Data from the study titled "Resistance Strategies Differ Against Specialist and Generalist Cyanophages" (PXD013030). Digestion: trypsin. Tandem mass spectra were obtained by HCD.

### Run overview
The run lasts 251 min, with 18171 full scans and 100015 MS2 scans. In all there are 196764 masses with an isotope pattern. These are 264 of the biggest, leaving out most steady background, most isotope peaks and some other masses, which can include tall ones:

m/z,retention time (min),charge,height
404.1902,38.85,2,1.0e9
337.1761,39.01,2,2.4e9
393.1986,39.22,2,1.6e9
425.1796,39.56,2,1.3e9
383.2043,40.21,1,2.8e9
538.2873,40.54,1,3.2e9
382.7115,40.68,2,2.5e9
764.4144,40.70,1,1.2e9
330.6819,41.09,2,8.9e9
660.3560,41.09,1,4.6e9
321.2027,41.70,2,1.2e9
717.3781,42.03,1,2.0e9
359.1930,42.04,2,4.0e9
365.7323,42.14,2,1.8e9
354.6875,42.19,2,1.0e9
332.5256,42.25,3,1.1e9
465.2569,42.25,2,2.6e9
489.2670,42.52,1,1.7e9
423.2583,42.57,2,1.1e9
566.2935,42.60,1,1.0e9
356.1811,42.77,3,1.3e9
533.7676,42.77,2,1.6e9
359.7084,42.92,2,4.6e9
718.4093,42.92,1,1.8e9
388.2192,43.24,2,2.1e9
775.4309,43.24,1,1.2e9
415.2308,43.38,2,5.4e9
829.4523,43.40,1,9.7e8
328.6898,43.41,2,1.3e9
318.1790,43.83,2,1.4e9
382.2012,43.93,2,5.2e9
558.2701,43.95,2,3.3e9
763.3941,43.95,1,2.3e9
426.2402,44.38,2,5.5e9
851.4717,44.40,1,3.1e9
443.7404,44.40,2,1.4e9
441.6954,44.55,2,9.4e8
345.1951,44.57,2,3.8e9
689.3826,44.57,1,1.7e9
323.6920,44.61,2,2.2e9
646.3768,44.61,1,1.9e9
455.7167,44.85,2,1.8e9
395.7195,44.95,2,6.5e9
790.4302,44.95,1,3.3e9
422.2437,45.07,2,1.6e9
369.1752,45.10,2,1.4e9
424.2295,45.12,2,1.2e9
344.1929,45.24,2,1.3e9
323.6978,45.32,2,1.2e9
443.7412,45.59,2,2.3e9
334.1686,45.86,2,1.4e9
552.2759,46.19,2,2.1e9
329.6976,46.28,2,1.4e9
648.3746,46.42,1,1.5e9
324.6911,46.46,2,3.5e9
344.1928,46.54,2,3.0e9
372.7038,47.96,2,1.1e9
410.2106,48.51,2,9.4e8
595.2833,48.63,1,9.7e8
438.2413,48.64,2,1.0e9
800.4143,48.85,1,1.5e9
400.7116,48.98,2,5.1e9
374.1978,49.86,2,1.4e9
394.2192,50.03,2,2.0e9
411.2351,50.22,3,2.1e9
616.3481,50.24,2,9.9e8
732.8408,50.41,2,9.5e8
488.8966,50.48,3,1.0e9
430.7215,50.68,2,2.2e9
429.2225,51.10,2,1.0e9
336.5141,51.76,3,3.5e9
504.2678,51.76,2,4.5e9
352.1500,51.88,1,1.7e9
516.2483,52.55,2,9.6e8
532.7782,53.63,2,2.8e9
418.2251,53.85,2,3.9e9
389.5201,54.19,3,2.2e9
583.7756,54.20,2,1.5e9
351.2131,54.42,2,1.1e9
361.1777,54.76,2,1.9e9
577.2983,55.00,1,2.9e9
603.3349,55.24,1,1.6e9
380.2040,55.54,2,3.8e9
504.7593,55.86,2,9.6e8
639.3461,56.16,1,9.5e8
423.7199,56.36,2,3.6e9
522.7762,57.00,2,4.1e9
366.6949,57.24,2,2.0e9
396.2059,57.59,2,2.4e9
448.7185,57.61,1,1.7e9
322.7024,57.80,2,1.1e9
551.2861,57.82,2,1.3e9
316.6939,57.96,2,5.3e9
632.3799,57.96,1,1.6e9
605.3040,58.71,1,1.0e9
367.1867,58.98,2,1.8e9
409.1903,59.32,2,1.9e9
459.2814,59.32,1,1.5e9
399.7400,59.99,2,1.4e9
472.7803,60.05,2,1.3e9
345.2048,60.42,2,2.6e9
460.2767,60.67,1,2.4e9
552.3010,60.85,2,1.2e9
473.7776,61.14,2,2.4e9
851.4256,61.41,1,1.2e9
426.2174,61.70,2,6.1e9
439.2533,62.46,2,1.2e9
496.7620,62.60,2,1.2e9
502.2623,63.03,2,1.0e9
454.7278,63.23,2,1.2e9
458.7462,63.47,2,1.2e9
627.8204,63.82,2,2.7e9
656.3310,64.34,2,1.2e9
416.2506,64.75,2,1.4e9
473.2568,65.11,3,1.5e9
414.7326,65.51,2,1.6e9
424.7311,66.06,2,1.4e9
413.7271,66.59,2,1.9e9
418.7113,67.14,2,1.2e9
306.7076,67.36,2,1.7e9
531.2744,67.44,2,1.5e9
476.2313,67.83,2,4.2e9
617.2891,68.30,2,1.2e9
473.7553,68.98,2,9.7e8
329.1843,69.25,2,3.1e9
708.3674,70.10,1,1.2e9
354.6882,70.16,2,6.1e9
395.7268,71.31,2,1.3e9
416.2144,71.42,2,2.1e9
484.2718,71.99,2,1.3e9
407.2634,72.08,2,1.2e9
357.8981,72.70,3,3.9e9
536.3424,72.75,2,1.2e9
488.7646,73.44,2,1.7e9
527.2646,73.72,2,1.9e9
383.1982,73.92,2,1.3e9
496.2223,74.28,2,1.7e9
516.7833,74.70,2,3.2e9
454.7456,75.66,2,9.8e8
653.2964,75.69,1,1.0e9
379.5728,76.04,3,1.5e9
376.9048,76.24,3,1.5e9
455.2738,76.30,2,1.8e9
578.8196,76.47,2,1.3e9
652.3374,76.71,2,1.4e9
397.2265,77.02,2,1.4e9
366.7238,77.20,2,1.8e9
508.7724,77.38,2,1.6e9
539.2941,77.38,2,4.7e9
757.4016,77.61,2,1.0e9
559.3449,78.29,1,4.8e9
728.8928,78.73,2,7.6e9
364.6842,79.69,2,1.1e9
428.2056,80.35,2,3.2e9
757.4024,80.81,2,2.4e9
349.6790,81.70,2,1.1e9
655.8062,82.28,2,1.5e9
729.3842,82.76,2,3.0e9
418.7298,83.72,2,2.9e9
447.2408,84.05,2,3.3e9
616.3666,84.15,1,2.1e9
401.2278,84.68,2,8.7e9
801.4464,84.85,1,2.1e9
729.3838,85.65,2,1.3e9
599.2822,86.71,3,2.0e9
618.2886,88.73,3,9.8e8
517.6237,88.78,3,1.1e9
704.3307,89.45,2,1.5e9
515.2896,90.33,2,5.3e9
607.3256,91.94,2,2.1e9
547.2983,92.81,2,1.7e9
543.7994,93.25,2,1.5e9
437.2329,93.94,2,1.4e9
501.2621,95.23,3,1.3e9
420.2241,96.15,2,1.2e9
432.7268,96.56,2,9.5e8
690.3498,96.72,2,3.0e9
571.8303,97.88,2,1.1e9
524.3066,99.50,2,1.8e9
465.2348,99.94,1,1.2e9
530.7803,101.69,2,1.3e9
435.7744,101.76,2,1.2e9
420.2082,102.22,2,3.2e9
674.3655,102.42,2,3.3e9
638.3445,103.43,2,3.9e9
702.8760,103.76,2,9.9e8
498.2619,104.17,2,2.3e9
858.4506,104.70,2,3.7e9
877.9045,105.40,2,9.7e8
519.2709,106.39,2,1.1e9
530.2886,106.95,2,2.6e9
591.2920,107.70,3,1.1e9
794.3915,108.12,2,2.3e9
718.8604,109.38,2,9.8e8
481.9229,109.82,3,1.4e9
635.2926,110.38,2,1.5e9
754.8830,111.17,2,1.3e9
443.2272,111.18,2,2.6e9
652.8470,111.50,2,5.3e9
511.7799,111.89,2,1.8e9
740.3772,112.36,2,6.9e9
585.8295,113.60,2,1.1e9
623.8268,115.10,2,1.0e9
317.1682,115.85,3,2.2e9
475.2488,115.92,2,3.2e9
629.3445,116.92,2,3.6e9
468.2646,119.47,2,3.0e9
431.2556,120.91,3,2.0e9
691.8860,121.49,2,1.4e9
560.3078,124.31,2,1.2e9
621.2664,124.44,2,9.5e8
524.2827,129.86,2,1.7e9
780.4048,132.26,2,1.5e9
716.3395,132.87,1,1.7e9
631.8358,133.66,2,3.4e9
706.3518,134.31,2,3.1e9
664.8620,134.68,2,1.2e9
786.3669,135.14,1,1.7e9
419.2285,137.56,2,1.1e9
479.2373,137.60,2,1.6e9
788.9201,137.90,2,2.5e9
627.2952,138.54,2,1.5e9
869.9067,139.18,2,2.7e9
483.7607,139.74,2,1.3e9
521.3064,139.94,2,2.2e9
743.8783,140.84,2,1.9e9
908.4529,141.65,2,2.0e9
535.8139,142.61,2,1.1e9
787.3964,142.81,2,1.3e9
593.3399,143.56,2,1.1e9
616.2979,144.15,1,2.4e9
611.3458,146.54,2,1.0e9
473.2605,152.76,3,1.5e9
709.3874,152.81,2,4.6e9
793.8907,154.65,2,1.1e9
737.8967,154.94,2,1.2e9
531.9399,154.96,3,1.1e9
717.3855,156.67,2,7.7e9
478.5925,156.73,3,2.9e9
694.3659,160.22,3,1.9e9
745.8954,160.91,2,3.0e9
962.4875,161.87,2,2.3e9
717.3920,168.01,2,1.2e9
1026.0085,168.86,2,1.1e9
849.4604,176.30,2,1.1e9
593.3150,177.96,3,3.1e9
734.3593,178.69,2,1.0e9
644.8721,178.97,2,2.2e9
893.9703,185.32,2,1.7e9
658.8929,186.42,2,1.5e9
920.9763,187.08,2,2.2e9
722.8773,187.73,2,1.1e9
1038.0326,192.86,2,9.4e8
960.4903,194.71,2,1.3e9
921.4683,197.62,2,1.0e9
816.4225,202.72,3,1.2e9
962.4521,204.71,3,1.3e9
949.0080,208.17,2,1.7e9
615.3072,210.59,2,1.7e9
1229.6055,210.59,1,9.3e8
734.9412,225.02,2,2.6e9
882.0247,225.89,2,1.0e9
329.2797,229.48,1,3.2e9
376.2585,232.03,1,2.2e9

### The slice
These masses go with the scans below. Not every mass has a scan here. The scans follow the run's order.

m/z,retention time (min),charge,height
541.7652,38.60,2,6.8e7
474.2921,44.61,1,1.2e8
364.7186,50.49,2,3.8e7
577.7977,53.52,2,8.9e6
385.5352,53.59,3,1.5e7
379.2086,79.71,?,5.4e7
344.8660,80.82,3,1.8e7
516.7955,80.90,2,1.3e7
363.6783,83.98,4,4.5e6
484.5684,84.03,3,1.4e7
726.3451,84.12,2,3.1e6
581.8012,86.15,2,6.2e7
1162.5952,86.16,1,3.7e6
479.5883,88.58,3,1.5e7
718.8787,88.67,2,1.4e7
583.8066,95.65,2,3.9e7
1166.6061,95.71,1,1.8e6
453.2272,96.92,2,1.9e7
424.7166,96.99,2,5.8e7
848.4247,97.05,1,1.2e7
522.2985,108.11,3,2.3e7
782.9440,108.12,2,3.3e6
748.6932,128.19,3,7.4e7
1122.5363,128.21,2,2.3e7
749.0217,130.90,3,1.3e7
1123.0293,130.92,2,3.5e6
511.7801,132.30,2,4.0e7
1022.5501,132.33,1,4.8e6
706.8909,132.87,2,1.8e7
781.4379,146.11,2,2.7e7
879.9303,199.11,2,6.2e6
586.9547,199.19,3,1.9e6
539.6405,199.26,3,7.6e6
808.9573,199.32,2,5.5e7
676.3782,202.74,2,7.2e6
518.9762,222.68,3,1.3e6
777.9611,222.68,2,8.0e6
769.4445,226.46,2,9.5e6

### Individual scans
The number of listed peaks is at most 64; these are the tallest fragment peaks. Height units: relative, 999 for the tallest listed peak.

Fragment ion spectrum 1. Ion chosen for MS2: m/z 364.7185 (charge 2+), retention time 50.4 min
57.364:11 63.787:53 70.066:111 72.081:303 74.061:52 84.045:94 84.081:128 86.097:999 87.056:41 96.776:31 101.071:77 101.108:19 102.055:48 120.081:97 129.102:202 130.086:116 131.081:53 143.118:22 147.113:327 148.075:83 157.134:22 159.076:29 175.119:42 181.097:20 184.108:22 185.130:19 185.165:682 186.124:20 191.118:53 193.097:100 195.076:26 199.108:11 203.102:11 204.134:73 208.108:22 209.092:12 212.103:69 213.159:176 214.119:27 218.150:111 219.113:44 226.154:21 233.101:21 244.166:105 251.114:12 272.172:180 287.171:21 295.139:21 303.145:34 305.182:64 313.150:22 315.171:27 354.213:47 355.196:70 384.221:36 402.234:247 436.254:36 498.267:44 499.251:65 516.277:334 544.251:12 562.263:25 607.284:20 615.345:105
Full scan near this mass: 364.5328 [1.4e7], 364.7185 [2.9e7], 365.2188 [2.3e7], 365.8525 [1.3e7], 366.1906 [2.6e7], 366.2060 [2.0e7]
Peaks accounted for:
immonium P: 70.066
immonium V: 72.081
immonium T: 74.061
immonium K-NH3: 84.081
immonium L/I: 86.097
immonium N: 87.056
immonium K: 101.108
y1-H2O: 129.102
y1-NH3: 130.086
int. TG-CO: 131.081
y1: 147.113
int. TG: 159.076
int. PT-H2O: 181.097
int. NP-CO: 184.108
a2: 185.165
y2-H2O: 186.124
int. PT: 199.108
y2: 204.134
int. NP: 212.103
b2: 213.159
int. VN: 214.119
y3-H2O: 287.171
int. NPT-H2O: 295.139
y3: 305.182
int. NPT: 313.150
y4-H2O: 384.221
y4: 402.234
y5-H2O: 498.267
y5-NH3: 499.251
y5: 516.277
y6: 615.345
Leading candidate: LVNPTGK
Probability: 70%
Other possibilities: IVNPTGK (25%)
These differ only by I and L, which have the same mass.

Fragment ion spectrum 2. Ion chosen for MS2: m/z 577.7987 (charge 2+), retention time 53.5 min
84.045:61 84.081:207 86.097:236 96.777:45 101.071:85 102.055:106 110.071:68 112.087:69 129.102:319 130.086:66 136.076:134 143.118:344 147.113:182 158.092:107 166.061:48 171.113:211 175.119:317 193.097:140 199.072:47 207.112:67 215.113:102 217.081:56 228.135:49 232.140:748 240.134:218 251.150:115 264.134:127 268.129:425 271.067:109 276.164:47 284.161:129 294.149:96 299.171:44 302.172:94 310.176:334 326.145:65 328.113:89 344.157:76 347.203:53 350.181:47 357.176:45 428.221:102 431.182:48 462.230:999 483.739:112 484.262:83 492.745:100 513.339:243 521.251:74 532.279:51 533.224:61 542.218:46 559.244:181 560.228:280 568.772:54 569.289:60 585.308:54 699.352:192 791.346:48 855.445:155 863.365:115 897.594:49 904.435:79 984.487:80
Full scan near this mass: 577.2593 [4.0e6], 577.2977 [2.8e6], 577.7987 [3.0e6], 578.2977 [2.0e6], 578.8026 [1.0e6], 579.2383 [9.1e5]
Peaks accounted for:
immonium E-H2O: 84.045
immonium L/I: 86.097
immonium E: 102.055
immonium H: 110.071
immonium R-NH3: 112.087
a2: 143.118
y1-NH3: 158.092
b2: 171.113
y1: 175.119
y2: 276.164
y3: 347.203
y6++: 350.181
b4: 357.176
y8++: 428.221
y9-H2O++: 483.739
y4: 484.262
y9++: 492.745
p-NH3++: 569.289
y5: 585.308
y6: 699.352
y8: 855.445
y9: 984.487
Leading candidate: GLEGVNTHATR
Probability: 99%

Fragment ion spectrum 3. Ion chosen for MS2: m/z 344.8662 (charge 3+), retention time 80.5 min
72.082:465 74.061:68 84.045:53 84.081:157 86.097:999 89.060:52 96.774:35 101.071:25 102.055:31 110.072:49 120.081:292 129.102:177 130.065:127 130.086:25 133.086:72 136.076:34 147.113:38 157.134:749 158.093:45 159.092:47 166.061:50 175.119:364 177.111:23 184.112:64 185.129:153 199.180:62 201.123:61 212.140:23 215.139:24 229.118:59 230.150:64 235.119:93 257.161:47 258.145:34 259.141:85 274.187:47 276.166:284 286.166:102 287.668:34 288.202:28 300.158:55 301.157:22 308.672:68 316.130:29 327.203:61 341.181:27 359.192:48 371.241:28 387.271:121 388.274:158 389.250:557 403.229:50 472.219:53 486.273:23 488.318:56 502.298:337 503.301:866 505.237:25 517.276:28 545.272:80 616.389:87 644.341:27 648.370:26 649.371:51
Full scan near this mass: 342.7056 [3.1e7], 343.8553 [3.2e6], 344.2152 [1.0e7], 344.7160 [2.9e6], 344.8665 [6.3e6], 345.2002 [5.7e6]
Peaks accounted for:
immonium V: 72.082
a1: 74.061
immonium E-H2O: 84.045
immonium K-NH3: 84.081
immonium L/I: 86.097
immonium E: 102.055
y1-NH3: 158.093
immonium W: 159.092
y1: 175.119
b2-H2O: 212.140
int. IT: 215.139
b2: 230.150
int. KE: 258.145
y2-NH3: 259.141
y2: 276.166
int. EW: 316.130
b3-H2O: 341.181
b3: 359.192
y3-H2O: 371.241
y3: 389.250
y4: 488.318
a4: 517.276
b4: 545.272
b5: 644.341
Leading candidate: TKEWVITR
Probability: 99%

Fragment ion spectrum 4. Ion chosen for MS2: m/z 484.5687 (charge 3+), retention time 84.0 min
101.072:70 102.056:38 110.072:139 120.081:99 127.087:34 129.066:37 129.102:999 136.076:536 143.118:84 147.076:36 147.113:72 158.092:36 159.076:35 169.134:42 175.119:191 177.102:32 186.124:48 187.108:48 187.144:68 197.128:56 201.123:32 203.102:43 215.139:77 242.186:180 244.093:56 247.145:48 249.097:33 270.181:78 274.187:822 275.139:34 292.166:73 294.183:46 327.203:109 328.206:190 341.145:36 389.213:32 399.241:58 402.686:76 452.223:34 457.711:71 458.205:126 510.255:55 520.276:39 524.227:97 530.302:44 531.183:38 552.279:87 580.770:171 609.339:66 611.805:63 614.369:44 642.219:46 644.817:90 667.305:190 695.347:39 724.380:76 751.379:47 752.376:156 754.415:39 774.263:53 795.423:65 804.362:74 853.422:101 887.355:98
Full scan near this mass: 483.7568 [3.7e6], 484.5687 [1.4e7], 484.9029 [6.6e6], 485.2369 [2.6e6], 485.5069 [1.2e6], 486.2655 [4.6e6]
Peaks accounted for:
immonium Q: 101.072
immonium H: 110.072
immonium Y: 136.076
y1-NH3: 158.092
y1: 175.119
int. KI: 242.186
int. DQ: 244.093
y2: 274.187
b2-NH3: 275.139
b2: 292.166
y3: 389.213
y6++: 402.686
y7-H2O++: 457.711
y7-NH3++: 458.205
b4: 520.276
y8++: 524.227
int. HDYD: 531.183
y4: 552.279
y9++: 580.770
y10++: 644.817
y5: 667.305
y6: 804.362
Leading candidate: YKIDQHDYDVR
Probability: 99%

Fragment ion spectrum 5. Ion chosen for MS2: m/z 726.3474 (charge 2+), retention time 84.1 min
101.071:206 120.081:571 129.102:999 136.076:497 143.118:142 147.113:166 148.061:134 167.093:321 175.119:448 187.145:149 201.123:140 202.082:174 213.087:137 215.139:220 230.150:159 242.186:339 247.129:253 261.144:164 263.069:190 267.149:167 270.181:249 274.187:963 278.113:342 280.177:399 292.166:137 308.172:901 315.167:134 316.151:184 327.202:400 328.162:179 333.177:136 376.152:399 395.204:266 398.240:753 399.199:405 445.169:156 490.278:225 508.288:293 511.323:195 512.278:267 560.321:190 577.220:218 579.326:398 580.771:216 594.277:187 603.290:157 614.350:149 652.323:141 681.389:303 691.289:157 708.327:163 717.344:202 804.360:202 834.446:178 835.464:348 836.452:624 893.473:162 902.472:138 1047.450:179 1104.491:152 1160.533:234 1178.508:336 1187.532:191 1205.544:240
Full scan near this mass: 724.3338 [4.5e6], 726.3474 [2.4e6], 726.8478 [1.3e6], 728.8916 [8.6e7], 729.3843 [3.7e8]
Same neutral mass as scan 4, in a different charge state and at about the same time. Shared peaks include scan 4's b2, y1, y2, y6 and y9++.
Peaks accounted for:
immonium Q: 101.071
immonium Y: 136.076
y1: 175.119
y2: 274.187
b2: 292.166
y9++: 580.771
p-H2O++: 717.344
y6: 804.360
y8: 1047.450
y9: 1160.533
b9: 1178.508
Leading candidate: YKIDQHDYDVR
Probability: 98%

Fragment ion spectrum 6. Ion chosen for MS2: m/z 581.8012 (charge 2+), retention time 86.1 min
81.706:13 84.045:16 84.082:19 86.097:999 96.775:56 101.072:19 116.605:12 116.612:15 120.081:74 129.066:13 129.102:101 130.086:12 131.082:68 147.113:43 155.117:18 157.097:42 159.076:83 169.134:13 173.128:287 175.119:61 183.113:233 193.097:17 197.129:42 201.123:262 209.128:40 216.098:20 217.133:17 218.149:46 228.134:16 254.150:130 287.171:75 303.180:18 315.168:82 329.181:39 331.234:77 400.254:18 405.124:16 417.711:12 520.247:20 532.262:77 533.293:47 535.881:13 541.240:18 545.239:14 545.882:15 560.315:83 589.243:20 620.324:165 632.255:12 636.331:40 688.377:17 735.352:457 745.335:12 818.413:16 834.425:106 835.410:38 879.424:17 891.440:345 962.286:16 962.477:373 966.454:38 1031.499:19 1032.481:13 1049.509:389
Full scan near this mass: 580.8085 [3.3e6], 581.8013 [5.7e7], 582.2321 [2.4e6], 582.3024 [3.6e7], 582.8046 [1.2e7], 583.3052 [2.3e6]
Peaks accounted for:
immonium K-NH3: 84.082
immonium L/I: 86.097
int. AG-CO: 101.072
int. AG: 129.066
y1-H2O: 129.102
y1-NH3: 130.086
int. SA-CO: 131.082
y1: 147.113
int. GV: 157.097
int. SA: 159.076
a2: 173.128
b2-H2O: 183.113
b2: 201.123
int. SAG: 216.098
y2: 218.149
int. AGV: 228.134
b3-H2O: 254.150
int. SAGV: 315.168
b4: 329.181
y3: 331.234
int. DSSD: 405.124
y8++: 417.711
y5: 533.293
y6: 620.324
y7: 735.352
y8: 834.425
y9: 891.440
y10: 962.477
y11-H2O: 1031.499
y11-NH3: 1032.481
y11: 1049.509
Leading candidate: ISAGVDSSDLAK
Probability: 99%

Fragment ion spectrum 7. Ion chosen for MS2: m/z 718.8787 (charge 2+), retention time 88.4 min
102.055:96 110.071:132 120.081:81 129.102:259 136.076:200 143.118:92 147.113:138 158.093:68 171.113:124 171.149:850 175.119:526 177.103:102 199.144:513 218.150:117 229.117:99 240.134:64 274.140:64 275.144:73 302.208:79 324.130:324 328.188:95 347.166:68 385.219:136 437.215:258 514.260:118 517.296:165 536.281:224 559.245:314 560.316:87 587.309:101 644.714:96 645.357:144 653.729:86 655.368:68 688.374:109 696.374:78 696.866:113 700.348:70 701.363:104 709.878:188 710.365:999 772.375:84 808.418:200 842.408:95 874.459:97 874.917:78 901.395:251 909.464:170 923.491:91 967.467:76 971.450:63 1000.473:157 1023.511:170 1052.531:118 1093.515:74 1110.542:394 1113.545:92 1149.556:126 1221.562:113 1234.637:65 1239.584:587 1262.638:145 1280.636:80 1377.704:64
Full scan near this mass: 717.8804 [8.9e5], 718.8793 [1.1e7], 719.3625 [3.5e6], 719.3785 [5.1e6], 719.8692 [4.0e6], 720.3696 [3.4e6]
Peaks accounted for:
immonium E: 102.055
immonium Y: 136.076
y1-NH3: 158.093
y1: 175.119
b3: 385.219
b4: 514.260
y6: 696.374
p-H2O++: 709.878
p-NH3++: 710.365
y8: 923.491
y9: 1052.531
b10: 1149.556
a11: 1234.637
b11: 1262.638
y11: 1280.636
Leading candidate: RVEEQVTGSYLR
Probability: 99%

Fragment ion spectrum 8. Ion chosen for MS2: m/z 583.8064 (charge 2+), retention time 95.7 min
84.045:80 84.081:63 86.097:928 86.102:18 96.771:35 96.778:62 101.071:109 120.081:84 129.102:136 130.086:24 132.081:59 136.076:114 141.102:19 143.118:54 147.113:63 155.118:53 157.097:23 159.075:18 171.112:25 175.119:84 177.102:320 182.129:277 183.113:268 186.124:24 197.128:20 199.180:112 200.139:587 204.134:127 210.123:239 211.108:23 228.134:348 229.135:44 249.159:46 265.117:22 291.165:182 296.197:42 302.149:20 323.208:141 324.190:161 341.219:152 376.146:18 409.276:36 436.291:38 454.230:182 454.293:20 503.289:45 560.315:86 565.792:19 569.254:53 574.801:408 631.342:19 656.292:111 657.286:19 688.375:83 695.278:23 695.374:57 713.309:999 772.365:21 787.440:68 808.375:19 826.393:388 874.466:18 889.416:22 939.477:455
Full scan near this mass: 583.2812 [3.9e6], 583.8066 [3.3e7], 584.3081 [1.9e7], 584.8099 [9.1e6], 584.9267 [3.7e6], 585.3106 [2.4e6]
Peaks accounted for:
immonium Q-NH3: 84.045
immonium K-NH3: 84.081
immonium L/I: 86.097
a1: 101.071
y1-H2O: 129.102
y1-NH3: 130.086
immonium Y: 136.076
int. IG-CO: 143.118
y1: 147.113
int. IG: 171.112
y2-H2O: 186.124
a2: 200.139
y2: 204.134
b2-H2O: 210.123
b2-NH3: 211.108
b2: 228.134
y3: 291.165
b3-H2O: 323.208
b3-NH3: 324.190
b3: 341.219
b4-H2O: 436.291
y4: 454.230
y5: 569.254
p-H2O++: 574.801
y6: 656.292
b7-H2O: 695.374
y7: 713.309
y8: 826.393
y9: 939.477
Leading candidate: QVLIGSDYSGK
Probability: 99%

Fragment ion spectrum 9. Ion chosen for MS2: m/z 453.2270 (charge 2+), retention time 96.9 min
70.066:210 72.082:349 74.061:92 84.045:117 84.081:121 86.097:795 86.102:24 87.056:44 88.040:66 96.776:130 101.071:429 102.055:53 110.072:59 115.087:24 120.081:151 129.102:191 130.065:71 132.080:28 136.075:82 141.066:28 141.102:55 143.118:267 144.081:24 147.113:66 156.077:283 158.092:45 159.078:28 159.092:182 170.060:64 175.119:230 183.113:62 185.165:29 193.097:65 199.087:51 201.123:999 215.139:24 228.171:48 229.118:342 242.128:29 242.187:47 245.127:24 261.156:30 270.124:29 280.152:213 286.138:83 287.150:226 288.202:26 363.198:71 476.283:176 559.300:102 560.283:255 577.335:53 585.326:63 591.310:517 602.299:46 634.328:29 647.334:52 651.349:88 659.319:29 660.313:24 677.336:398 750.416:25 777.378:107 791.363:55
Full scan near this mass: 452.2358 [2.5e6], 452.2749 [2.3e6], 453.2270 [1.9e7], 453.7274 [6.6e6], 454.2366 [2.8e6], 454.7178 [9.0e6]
Peaks accounted for:
immonium T: 74.061
immonium L/I: 86.097
immonium D: 88.040
a1: 101.071
y1-NH3: 158.092
immonium W: 159.092
y1: 175.119
y2-NH3: 245.127
a2: 287.150
y3: 363.198
y4: 476.283
y5: 591.310
Leading candidate: (cam)-AWDITSR
Probability: 75%
Other possibilities: anything else (25%)

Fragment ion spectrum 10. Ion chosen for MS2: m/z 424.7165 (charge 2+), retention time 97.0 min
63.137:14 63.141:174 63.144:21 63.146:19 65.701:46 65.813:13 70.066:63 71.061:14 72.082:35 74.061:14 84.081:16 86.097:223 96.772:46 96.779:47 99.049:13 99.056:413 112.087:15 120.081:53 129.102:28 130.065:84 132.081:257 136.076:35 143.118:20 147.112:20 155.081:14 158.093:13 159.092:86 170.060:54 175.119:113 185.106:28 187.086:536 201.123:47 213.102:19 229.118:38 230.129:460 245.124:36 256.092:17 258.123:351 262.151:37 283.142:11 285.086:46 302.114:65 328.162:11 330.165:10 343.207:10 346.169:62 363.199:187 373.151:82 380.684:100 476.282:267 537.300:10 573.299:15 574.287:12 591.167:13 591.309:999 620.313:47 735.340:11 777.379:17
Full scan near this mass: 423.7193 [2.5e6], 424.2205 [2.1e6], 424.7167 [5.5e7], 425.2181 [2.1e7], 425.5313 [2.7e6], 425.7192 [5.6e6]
Peaks accounted for:
immonium T: 74.061
immonium L/I: 86.097
immonium R-NH3: 112.087
y1-NH3: 158.093
immonium W: 159.092
y1: 175.119
int. DI-CO: 201.123
int. DI: 229.118
a2: 230.129
y2-NH3: 245.124
b2: 258.123
y2: 262.151
int. WD: 302.114
int. DIT: 330.165
y3-NH3: 346.169
y3: 363.199
b3: 373.151
y6-NH3++: 380.684
y4: 476.282
y5-H2O: 573.299
y5-NH3: 574.287
y5: 591.309
Leading candidate: AWDITSR
Probability: 99%

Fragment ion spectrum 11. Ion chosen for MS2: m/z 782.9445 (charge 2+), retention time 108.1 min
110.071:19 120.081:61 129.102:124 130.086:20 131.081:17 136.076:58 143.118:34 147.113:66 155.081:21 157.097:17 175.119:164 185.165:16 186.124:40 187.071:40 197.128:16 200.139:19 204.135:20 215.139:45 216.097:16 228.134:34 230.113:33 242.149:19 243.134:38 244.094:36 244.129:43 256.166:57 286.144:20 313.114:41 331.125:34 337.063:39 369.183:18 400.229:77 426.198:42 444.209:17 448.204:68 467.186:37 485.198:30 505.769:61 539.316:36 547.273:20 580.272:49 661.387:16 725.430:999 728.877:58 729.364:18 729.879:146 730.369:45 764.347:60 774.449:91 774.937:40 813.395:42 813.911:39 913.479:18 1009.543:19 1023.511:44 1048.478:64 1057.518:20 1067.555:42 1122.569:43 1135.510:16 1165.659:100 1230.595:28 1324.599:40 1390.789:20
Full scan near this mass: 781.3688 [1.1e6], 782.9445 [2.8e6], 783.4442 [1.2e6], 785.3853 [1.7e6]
Peaks accounted for:
y1: 175.119
b2: 244.129
b6-H2O++: 369.183
b3: 400.229
y11++: 661.387
y12++: 725.430
y10: 1165.659
Leading candidate: DKRPEEAIPLIQR
Probability: 85%
Other possibilities: anything else (15%)

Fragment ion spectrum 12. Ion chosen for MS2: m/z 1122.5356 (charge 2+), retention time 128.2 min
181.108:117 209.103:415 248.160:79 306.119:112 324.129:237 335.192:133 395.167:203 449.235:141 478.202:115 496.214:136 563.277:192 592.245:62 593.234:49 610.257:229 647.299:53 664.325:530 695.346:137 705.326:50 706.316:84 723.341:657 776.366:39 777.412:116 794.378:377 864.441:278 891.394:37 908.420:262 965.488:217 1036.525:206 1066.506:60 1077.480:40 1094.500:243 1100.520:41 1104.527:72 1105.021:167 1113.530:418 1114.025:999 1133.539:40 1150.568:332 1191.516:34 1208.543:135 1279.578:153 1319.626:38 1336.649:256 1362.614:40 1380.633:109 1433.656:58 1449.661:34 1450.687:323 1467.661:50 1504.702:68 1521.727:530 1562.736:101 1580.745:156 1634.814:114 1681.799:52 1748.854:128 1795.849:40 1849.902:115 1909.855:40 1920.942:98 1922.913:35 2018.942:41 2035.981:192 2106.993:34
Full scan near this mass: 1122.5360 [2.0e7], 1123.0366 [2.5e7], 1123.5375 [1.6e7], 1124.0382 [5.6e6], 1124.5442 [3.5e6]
Peaks accounted for:
a2: 181.108
b2: 209.103
y2: 248.160
b3-H2O: 306.119
b3: 324.129
y3: 335.192
b4: 395.167
y4: 449.235
b5-H2O: 478.202
b5: 496.214
y5: 563.277
b6-H2O: 592.245
b6-NH3: 593.234
b6: 610.257
y6-NH3: 647.299
y6: 664.325
a7: 695.346
b7-H2O: 705.326
b7-NH3: 706.316
b7: 723.341
b8-H2O: 776.366
y7: 777.412
b8: 794.378
y8: 864.441
b9-NH3: 891.394
b9: 908.420
y9: 965.488
y10: 1036.525
a10: 1066.506
b10-NH3: 1077.480
b10: 1094.500
p-H2O++: 1113.530
p-NH3++: 1114.025
y11-NH3: 1133.539
y11: 1150.568
b11-NH3: 1191.516
b11: 1208.543
b12: 1279.578
y12-NH3: 1319.626
y12: 1336.649
b13-H2O: 1362.614
b13: 1380.633
y13-NH3: 1433.656
b14-H2O: 1449.661
y13: 1450.687
b14: 1467.661
y14-NH3: 1504.702
y14: 1521.727
b15-H2O: 1562.736
b15: 1580.745
y15: 1634.814
b16: 1681.799
y16: 1748.854
y17: 1849.902
y18: 1920.942
y19-NH3: 2018.942
y19: 2035.981
y20: 2106.993
Leading candidate: HADATNIANWNATSITNNSTK
Probability: 99%

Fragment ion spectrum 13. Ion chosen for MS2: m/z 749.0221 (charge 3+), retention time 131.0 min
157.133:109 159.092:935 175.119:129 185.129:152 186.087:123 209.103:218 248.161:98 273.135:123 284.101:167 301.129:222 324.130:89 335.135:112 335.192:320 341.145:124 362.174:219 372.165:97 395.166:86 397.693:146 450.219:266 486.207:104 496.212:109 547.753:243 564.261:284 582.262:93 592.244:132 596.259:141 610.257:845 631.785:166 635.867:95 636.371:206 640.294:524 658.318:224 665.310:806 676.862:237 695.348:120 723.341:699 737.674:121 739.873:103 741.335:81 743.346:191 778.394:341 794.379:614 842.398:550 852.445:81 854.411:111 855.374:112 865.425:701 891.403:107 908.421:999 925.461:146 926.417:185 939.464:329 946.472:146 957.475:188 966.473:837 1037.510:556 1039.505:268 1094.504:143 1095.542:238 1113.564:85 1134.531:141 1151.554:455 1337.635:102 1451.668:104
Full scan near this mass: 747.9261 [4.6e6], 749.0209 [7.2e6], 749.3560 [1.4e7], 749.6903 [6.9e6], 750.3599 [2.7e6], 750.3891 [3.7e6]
Against scan 12, the neutral mass is about 0.99 Da heavier. The peaks in common include scan 12's b5, b6, b7, b8, b9, b10, y2 and y3. Shifted by that mass: scan 12's y4 to 450.219, y5 to 564.261, y6 to 665.310, y7 to 778.394, y8 to 865.425.
Peaks accounted for:
int. IA-CO: 157.133
int. IA: 185.129
int. AN: 186.087
b2: 209.103
y2: 248.161
int. NW-CO: 273.135
int. NW: 301.129
b3: 324.130
y3: 335.192
b7++: 362.174
int. ANW: 372.165
b4: 395.166
b8++: 397.693
y4: 450.219
int. ANWN: 486.207
b5: 496.212
b10++: 547.753
y5: 564.261
a6: 582.262
b6-H2O: 592.244
b11-NH3++: 596.259
b6: 610.257
b12-NH3++: 631.785
b12++: 640.294
y6: 665.310
a7: 695.348
b7: 723.341
p-NH3+++: 743.346
y7: 778.394
b8: 794.379
y8: 865.425
b9-NH3: 891.403
b9: 908.421
y9: 966.473
y10: 1037.510
b10: 1094.504
y11-NH3: 1134.531
y11: 1151.554
y12: 1337.635
y13: 1451.668
Leading candidate: HADATNIANWNATSITNN(deam)STK
Probability: 95%

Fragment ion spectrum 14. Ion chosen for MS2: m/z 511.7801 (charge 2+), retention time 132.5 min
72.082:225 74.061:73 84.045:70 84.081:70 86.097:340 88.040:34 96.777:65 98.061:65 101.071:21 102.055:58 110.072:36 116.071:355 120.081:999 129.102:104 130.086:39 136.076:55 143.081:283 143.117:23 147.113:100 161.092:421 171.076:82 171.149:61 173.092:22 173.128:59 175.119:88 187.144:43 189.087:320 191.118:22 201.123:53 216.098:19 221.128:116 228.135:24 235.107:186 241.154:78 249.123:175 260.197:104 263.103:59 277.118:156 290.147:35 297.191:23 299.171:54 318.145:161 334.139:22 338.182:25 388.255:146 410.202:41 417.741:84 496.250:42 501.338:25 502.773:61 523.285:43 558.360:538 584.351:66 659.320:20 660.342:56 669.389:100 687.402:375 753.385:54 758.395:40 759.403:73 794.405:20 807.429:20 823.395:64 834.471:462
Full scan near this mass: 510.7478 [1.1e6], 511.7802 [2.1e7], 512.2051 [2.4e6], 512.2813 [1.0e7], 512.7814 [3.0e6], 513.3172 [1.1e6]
Peaks accounted for:
immonium T: 74.061
immonium E-H2O: 84.045
immonium K-NH3: 84.081
immonium L/I: 86.097
immonium E: 102.055
immonium F: 120.081
y1-H2O: 129.102
y1-NH3: 130.086
y1: 147.113
a2: 161.092
b2-H2O: 171.076
b2: 189.087
int. TF-CO: 221.128
int. GLG: 228.135
int. TF: 249.123
y2: 260.197
int. FE: 277.118
int. GLGA: 299.171
b3-H2O: 318.145
int. FEG: 334.139
y4: 388.255
y8++: 417.741
y5: 501.338
p-H2O++: 502.773
y6: 558.360
y7-H2O: 669.389
y7: 687.402
y8: 834.471
Leading candidate: STFEGLGALK
Probability: 99%

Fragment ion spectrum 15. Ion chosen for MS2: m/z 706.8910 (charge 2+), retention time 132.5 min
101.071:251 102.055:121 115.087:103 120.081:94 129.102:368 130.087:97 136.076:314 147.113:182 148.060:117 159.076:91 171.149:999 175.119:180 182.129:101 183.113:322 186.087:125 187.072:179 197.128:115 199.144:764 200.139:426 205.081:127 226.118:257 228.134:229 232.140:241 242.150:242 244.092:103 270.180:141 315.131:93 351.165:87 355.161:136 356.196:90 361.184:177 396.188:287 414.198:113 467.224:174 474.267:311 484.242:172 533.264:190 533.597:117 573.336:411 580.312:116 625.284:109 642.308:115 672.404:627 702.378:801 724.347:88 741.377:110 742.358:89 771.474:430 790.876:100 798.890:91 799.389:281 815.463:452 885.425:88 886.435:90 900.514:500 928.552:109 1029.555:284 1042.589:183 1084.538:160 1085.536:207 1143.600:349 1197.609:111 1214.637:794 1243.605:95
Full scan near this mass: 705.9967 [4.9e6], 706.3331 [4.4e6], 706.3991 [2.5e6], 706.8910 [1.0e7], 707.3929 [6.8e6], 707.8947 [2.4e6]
Peaks accounted for:
immonium E: 102.055
int. EG-CO: 159.076
a2: 171.149
y1: 175.119
int. AN: 186.087
int. EG: 187.072
b2: 199.144
y2: 232.140
int. NE: 244.092
b3: 270.180
int. ANE: 315.131
y3: 361.184
int. VANE: 414.198
y4: 474.267
y5: 573.336
b6-NH3: 625.284
b6: 642.308
y6: 672.404
b7-NH3: 724.347
b7: 741.377
y7: 771.474
y8: 900.514
y9: 1029.555
y10: 1143.600
y11-NH3: 1197.609
y11: 1214.637
Leading candidate: VVANEEVVVLEGR
Probability: 99%

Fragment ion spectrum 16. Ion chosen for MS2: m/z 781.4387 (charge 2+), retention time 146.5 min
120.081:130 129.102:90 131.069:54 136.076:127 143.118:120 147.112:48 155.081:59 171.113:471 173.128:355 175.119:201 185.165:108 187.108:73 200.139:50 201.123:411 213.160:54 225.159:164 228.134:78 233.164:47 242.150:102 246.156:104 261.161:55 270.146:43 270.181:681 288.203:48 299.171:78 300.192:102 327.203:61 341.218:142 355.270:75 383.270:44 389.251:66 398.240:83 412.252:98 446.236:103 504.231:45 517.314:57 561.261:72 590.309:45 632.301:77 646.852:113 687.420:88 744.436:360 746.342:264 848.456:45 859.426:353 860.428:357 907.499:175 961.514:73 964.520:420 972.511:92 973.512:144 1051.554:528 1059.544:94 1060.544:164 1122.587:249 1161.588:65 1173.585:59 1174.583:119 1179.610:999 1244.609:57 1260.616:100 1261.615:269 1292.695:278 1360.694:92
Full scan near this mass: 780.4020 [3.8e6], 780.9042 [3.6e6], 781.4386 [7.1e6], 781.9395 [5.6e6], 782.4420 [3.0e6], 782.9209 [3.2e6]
Peaks accounted for:
immonium Y: 136.076
a2: 143.118
b2: 171.113
y1: 175.119
int. VI-CO: 185.165
int. VI: 213.160
int. GGL: 228.134
int. LQ: 242.150
b3: 270.181
y2: 288.203
int. GLQ: 299.171
int. AVIG: 341.218
y3: 389.251
y4: 517.314
y12++: 590.309
y13++: 646.852
y6: 687.420
y7: 744.436
y8: 907.499
y9: 964.520
y10: 1051.554
y11: 1122.587
y12: 1179.610
y13: 1292.695
Leading candidate: VAVIGASGYGGLQTIR
Probability: 99%
Probable second peptide in the scan: SIVSNSIINADAEAR [z=2] - b2 201.123, y2 246.156, b3 300.192, y4 446.236, y5 561.261, y6 632.301, y7 746.342, y8 859.426, y9 972.511, y10 1059.544, y11 1173.585, y12 1260.616

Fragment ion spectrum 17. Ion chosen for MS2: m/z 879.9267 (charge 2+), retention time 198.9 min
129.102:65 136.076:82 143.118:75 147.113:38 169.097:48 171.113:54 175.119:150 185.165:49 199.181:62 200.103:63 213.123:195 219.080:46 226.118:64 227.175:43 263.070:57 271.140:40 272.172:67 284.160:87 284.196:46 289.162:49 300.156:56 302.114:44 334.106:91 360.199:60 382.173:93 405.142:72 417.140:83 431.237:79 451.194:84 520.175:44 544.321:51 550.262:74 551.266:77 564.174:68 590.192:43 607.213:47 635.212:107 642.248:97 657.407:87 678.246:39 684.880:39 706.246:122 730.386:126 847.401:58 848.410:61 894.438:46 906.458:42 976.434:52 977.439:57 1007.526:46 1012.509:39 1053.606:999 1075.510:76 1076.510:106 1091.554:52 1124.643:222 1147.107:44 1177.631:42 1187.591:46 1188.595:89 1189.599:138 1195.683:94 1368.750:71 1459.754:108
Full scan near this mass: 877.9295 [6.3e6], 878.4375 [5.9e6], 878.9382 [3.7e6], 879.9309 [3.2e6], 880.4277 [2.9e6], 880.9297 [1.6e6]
Peaks accounted for:
y1: 175.119
int. AAG: 200.103
int. AVL: 284.196
y3: 289.162
int. EAV: 300.156
b2: 302.114
int. DM(ox)A: 334.106
y4: 360.199
int. DM(ox)AA: 405.142
b3: 417.140
y5: 431.237
y6: 544.321
b4: 564.174
b5: 635.212
b6-CH4SO: 642.248
y7: 657.407
b6: 706.246
y11: 1053.606
y12: 1124.643
y13: 1195.683
Leading candidate: DWDM(ox)AAPEAVLLAAGGR
Probability: 99%

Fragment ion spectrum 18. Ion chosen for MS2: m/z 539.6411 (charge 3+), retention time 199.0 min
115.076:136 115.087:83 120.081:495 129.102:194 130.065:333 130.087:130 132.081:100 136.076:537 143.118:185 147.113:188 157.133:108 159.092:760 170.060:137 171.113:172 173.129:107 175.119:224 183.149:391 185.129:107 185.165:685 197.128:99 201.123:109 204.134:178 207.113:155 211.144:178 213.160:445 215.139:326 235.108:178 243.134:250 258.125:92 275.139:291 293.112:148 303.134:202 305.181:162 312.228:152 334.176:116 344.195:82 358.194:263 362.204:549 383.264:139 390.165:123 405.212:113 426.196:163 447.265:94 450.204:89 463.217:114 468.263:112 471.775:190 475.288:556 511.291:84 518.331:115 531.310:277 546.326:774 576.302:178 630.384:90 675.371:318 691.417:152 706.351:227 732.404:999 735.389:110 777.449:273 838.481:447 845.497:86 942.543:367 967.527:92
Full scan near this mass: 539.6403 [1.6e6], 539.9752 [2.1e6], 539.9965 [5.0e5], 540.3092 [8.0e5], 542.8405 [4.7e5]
Peaks accounted for:
y1-H2O: 129.102
y1-NH3: 130.087
immonium Y: 136.076
int. VA-CO: 143.118
y1: 147.113
int. AI-CO: 157.133
immonium W: 159.092
int. VA: 171.113
int. PI-CO: 183.149
int. AI: 185.129
a2: 185.165
y2: 204.134
int. AY-CO: 207.113
int. PI: 211.144
b2: 213.160
int. AY: 235.108
int. WA: 258.125
int. YE: 293.112
y3: 305.181
b3: 312.228
int. VAY: 334.176
y4-H2O: 344.195
y7-NH3++: 358.194
y4: 362.204
b4: 383.264
int. YEP: 390.165
int. VAYE: 463.217
int. PIWA: 468.263
y9++: 471.775
y5: 475.288
a5: 518.331
b5: 546.326
b6: 675.371
y7: 732.404
y8: 845.497
y9: 942.543
Leading candidate: LVVAYEPIWAIGTGK
Probability: 99%

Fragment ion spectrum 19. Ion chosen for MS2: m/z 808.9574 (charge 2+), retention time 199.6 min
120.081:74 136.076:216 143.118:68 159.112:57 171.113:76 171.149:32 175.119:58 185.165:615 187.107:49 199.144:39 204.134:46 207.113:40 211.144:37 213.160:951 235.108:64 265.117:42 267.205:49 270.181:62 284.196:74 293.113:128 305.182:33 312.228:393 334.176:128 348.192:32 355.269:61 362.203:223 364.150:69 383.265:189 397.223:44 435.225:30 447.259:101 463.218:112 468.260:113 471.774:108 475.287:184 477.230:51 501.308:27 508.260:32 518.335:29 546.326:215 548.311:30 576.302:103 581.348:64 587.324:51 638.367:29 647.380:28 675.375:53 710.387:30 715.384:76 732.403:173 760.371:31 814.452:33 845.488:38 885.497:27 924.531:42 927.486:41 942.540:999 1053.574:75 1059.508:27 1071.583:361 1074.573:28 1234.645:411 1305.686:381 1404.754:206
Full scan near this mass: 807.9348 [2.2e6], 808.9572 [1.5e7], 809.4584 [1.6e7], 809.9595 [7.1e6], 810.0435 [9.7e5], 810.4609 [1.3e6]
Same neutral mass as scan 18, in a different charge state. The peaks in common include that scan's y2, y3, y4, y5, y7, y8, y9 and y9++.
Peaks accounted for:
immonium Y: 136.076
int. VA-CO: 143.118
int. VA: 171.113
int. VV-CO: 171.149
a2: 185.165
y2-NH3: 187.107
int. VV: 199.144
y2: 204.134
int. AY-CO: 207.113
int. PI: 211.144
b2: 213.160
int. AY: 235.108
int. YE-CO: 265.117
int. VVA: 270.181
int. YE: 293.113
y3: 305.182
b3: 312.228
int. VAY: 334.176
a4: 355.269
y4: 362.203
int. AYE: 364.150
b4: 383.265
int. PIW: 397.223
int. VAYE: 463.218
int. PIWA: 468.260
y9++: 471.774
y5: 475.287
a5: 518.335
b5: 546.326
int. PIWAI: 581.348
int. PIWAIG: 638.367
a6: 647.380
b6: 675.375
y7-NH3: 715.384
y7: 732.403
y8: 845.488
y9-H2O: 924.531
y9: 942.540
b9-H2O: 1053.574
b9: 1071.583
y11: 1234.645
y12: 1305.686
y13: 1404.754
Leading candidate: LVVAYEPIWAIGTGK
Probability: 99%

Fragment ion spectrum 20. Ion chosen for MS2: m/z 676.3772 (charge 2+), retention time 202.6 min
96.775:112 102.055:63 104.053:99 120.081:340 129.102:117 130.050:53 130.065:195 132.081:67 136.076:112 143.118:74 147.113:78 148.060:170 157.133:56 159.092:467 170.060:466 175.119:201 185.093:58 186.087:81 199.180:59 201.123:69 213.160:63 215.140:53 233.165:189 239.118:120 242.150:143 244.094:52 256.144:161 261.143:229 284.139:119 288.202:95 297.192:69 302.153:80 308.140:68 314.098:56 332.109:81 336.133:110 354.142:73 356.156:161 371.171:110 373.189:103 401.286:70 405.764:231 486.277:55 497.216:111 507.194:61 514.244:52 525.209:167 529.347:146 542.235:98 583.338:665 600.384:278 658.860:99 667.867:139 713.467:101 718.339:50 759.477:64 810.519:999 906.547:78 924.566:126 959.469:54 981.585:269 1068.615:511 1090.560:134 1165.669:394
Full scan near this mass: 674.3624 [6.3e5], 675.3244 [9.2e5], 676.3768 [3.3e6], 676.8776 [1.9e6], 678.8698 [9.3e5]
Peaks accounted for:
immonium W: 159.092
y1: 175.119
int. PS: 185.093
int. QI: 242.150
a2: 256.144
b2: 284.139
y2: 288.202
int. PSGN: 356.156
b3: 371.171
y3: 401.286
y7++: 405.764
a5: 514.244
b5-NH3: 525.209
y4: 529.347
b5: 542.235
y11++: 583.338
y5: 600.384
p-NH3++: 667.867
y6: 713.467
y7: 810.519
y8: 924.566
y9: 981.585
y10: 1068.615
y11: 1165.669
Leading candidate: WPSGNPLAQILR
Probability: 99%

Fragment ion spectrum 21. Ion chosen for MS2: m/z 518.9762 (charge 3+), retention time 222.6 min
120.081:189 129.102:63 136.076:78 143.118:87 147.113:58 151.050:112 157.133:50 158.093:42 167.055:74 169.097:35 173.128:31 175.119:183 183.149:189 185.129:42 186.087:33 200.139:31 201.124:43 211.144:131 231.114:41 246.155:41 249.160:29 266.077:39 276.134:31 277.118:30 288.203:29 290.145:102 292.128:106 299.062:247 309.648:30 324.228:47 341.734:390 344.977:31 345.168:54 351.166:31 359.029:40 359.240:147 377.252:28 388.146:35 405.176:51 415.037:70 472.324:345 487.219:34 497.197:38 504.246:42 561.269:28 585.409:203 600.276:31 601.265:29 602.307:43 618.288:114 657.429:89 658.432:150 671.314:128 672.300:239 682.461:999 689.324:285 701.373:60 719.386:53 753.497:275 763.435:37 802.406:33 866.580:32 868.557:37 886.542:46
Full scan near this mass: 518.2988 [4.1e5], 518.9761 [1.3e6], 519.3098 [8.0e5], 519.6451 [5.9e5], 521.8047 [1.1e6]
Peaks accounted for:
immonium F: 120.081
int. AL-CO: 157.133
y1-NH3: 158.093
int. AP: 169.097
y1: 175.119
int. PL-CO: 183.149
int. AL: 185.129
int. NA: 186.087
int. PL: 211.144
y2: 246.155
b2: 276.134
int. FE: 277.118
int. PLL: 324.228
y6++: 341.734
y3: 359.240
y7++: 377.252
b3-NH3: 388.146
b3: 405.176
y4: 472.324
b4-NH3: 487.219
b4: 504.246
y5: 585.409
b5-H2O: 600.276
b5-NH3: 601.265
b5: 618.288
b6-H2O: 671.314
b6-NH3: 672.300
y6: 682.461
b6: 689.324
y7: 753.497
b7: 802.406
y8: 866.580
Leading candidate: QFEVNALAPLLLAR
Probability: 90%

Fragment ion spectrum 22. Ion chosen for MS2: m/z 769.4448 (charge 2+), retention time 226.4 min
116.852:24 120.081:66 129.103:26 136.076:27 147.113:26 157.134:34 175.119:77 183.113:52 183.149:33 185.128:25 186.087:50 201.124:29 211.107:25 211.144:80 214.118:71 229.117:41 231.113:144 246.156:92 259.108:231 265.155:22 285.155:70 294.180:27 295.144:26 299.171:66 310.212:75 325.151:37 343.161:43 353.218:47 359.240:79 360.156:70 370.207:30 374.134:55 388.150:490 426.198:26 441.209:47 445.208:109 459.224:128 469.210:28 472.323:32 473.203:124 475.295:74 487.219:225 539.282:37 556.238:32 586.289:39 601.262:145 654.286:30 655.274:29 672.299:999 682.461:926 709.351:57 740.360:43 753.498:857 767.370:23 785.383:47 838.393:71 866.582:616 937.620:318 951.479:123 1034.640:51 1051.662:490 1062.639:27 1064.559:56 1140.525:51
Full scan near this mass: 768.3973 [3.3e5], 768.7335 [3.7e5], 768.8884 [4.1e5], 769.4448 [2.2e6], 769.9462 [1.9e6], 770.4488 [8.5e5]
Relative to scan 21, the neutral mass is about 17.03 Da lighter. The peaks in common include scan 21's y1, y2, y3, y4, y6, y7 and y8. Shifted by that mass: scan 21's b2 to 259.108, b3 to 388.150, b4 to 487.219, b5 to 601.262, b6 to 672.299.
Peaks accounted for:
immonium F: 120.081
int. AL-CO: 157.134
y1: 175.119
int. PL-CO: 183.149
int. AL: 185.128
int. NA: 186.087
int. EV-CO: 201.124
int. EV-H2O: 211.107
int. PL: 211.144
int. VN: 214.118
int. EV: 229.117
a2: 231.113
y2: 246.156
b2: 259.108
int. VNA: 285.155
int. NAL: 299.171
int. EVN-H2O: 325.151
int. EVN: 343.161
int. ALAP: 353.218
y3: 359.240
a3: 360.156
int. NALA: 370.207
b3: 388.150
a4: 459.224
b4-H2O: 469.210
y4: 472.323
b4: 487.219
b5: 601.262
b6-H2O: 654.286
b6-NH3: 655.274
b6: 672.299
y6: 682.461
y7: 753.498
b7-H2O: 767.370
b7: 785.383
y8: 866.582
y9: 937.620
y10-NH3: 1034.640
y10: 1051.662
Leading candidate: (pyro)-QFEVNALAPLLLAR
Probability: 90%

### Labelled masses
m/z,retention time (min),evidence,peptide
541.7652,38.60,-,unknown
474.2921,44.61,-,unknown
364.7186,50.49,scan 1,LVNPTGK (I or L uncertain)
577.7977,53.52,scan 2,GLEGVNTHATR
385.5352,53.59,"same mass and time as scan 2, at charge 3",GLEGVNTHATR
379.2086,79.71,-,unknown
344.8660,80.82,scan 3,TKEWVITR
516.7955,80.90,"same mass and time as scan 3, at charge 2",TKEWVITR
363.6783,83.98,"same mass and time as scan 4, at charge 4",YKIDQHDYDVR
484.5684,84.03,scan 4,YKIDQHDYDVR
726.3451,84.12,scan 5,YKIDQHDYDVR
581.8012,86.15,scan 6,ISAGVDSSDLAK
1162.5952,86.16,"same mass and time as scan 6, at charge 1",ISAGVDSSDLAK
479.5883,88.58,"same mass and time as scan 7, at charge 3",RVEEQVTGSYLR
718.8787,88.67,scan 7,RVEEQVTGSYLR
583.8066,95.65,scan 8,QVLIGSDYSGK
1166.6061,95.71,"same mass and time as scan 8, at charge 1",QVLIGSDYSGK
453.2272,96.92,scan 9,(cam)-AWDITSR (uncertain)
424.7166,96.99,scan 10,AWDITSR
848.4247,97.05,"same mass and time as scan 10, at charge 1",AWDITSR
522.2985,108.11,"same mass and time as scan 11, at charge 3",DKRPEEAIPLIQR
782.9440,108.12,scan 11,DKRPEEAIPLIQR
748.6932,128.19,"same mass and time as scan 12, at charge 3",HADATNIANWNATSITNNSTK
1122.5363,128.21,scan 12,HADATNIANWNATSITNNSTK
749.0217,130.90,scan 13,HADATNIANWNATSITNN(deam)STK
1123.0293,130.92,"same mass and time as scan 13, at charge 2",HADATNIANWNATSITNN(deam)STK
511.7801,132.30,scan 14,STFEGLGALK
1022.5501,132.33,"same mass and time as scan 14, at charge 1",STFEGLGALK
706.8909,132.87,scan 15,VVANEEVVVLEGR
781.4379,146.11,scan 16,VAVIGASGYGGLQTIR
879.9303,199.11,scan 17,DWDM(ox)AAPEAVLLAAGGR
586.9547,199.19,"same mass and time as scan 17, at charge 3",DWDM(ox)AAPEAVLLAAGGR
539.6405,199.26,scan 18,LVVAYEPIWAIGTGK
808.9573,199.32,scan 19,LVVAYEPIWAIGTGK
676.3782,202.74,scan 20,WPSGNPLAQILR
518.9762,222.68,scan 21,QFEVNALAPLLLAR
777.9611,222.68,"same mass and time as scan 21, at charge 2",QFEVNALAPLLLAR
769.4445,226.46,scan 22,(pyro)-QFEVNALAPLLLAR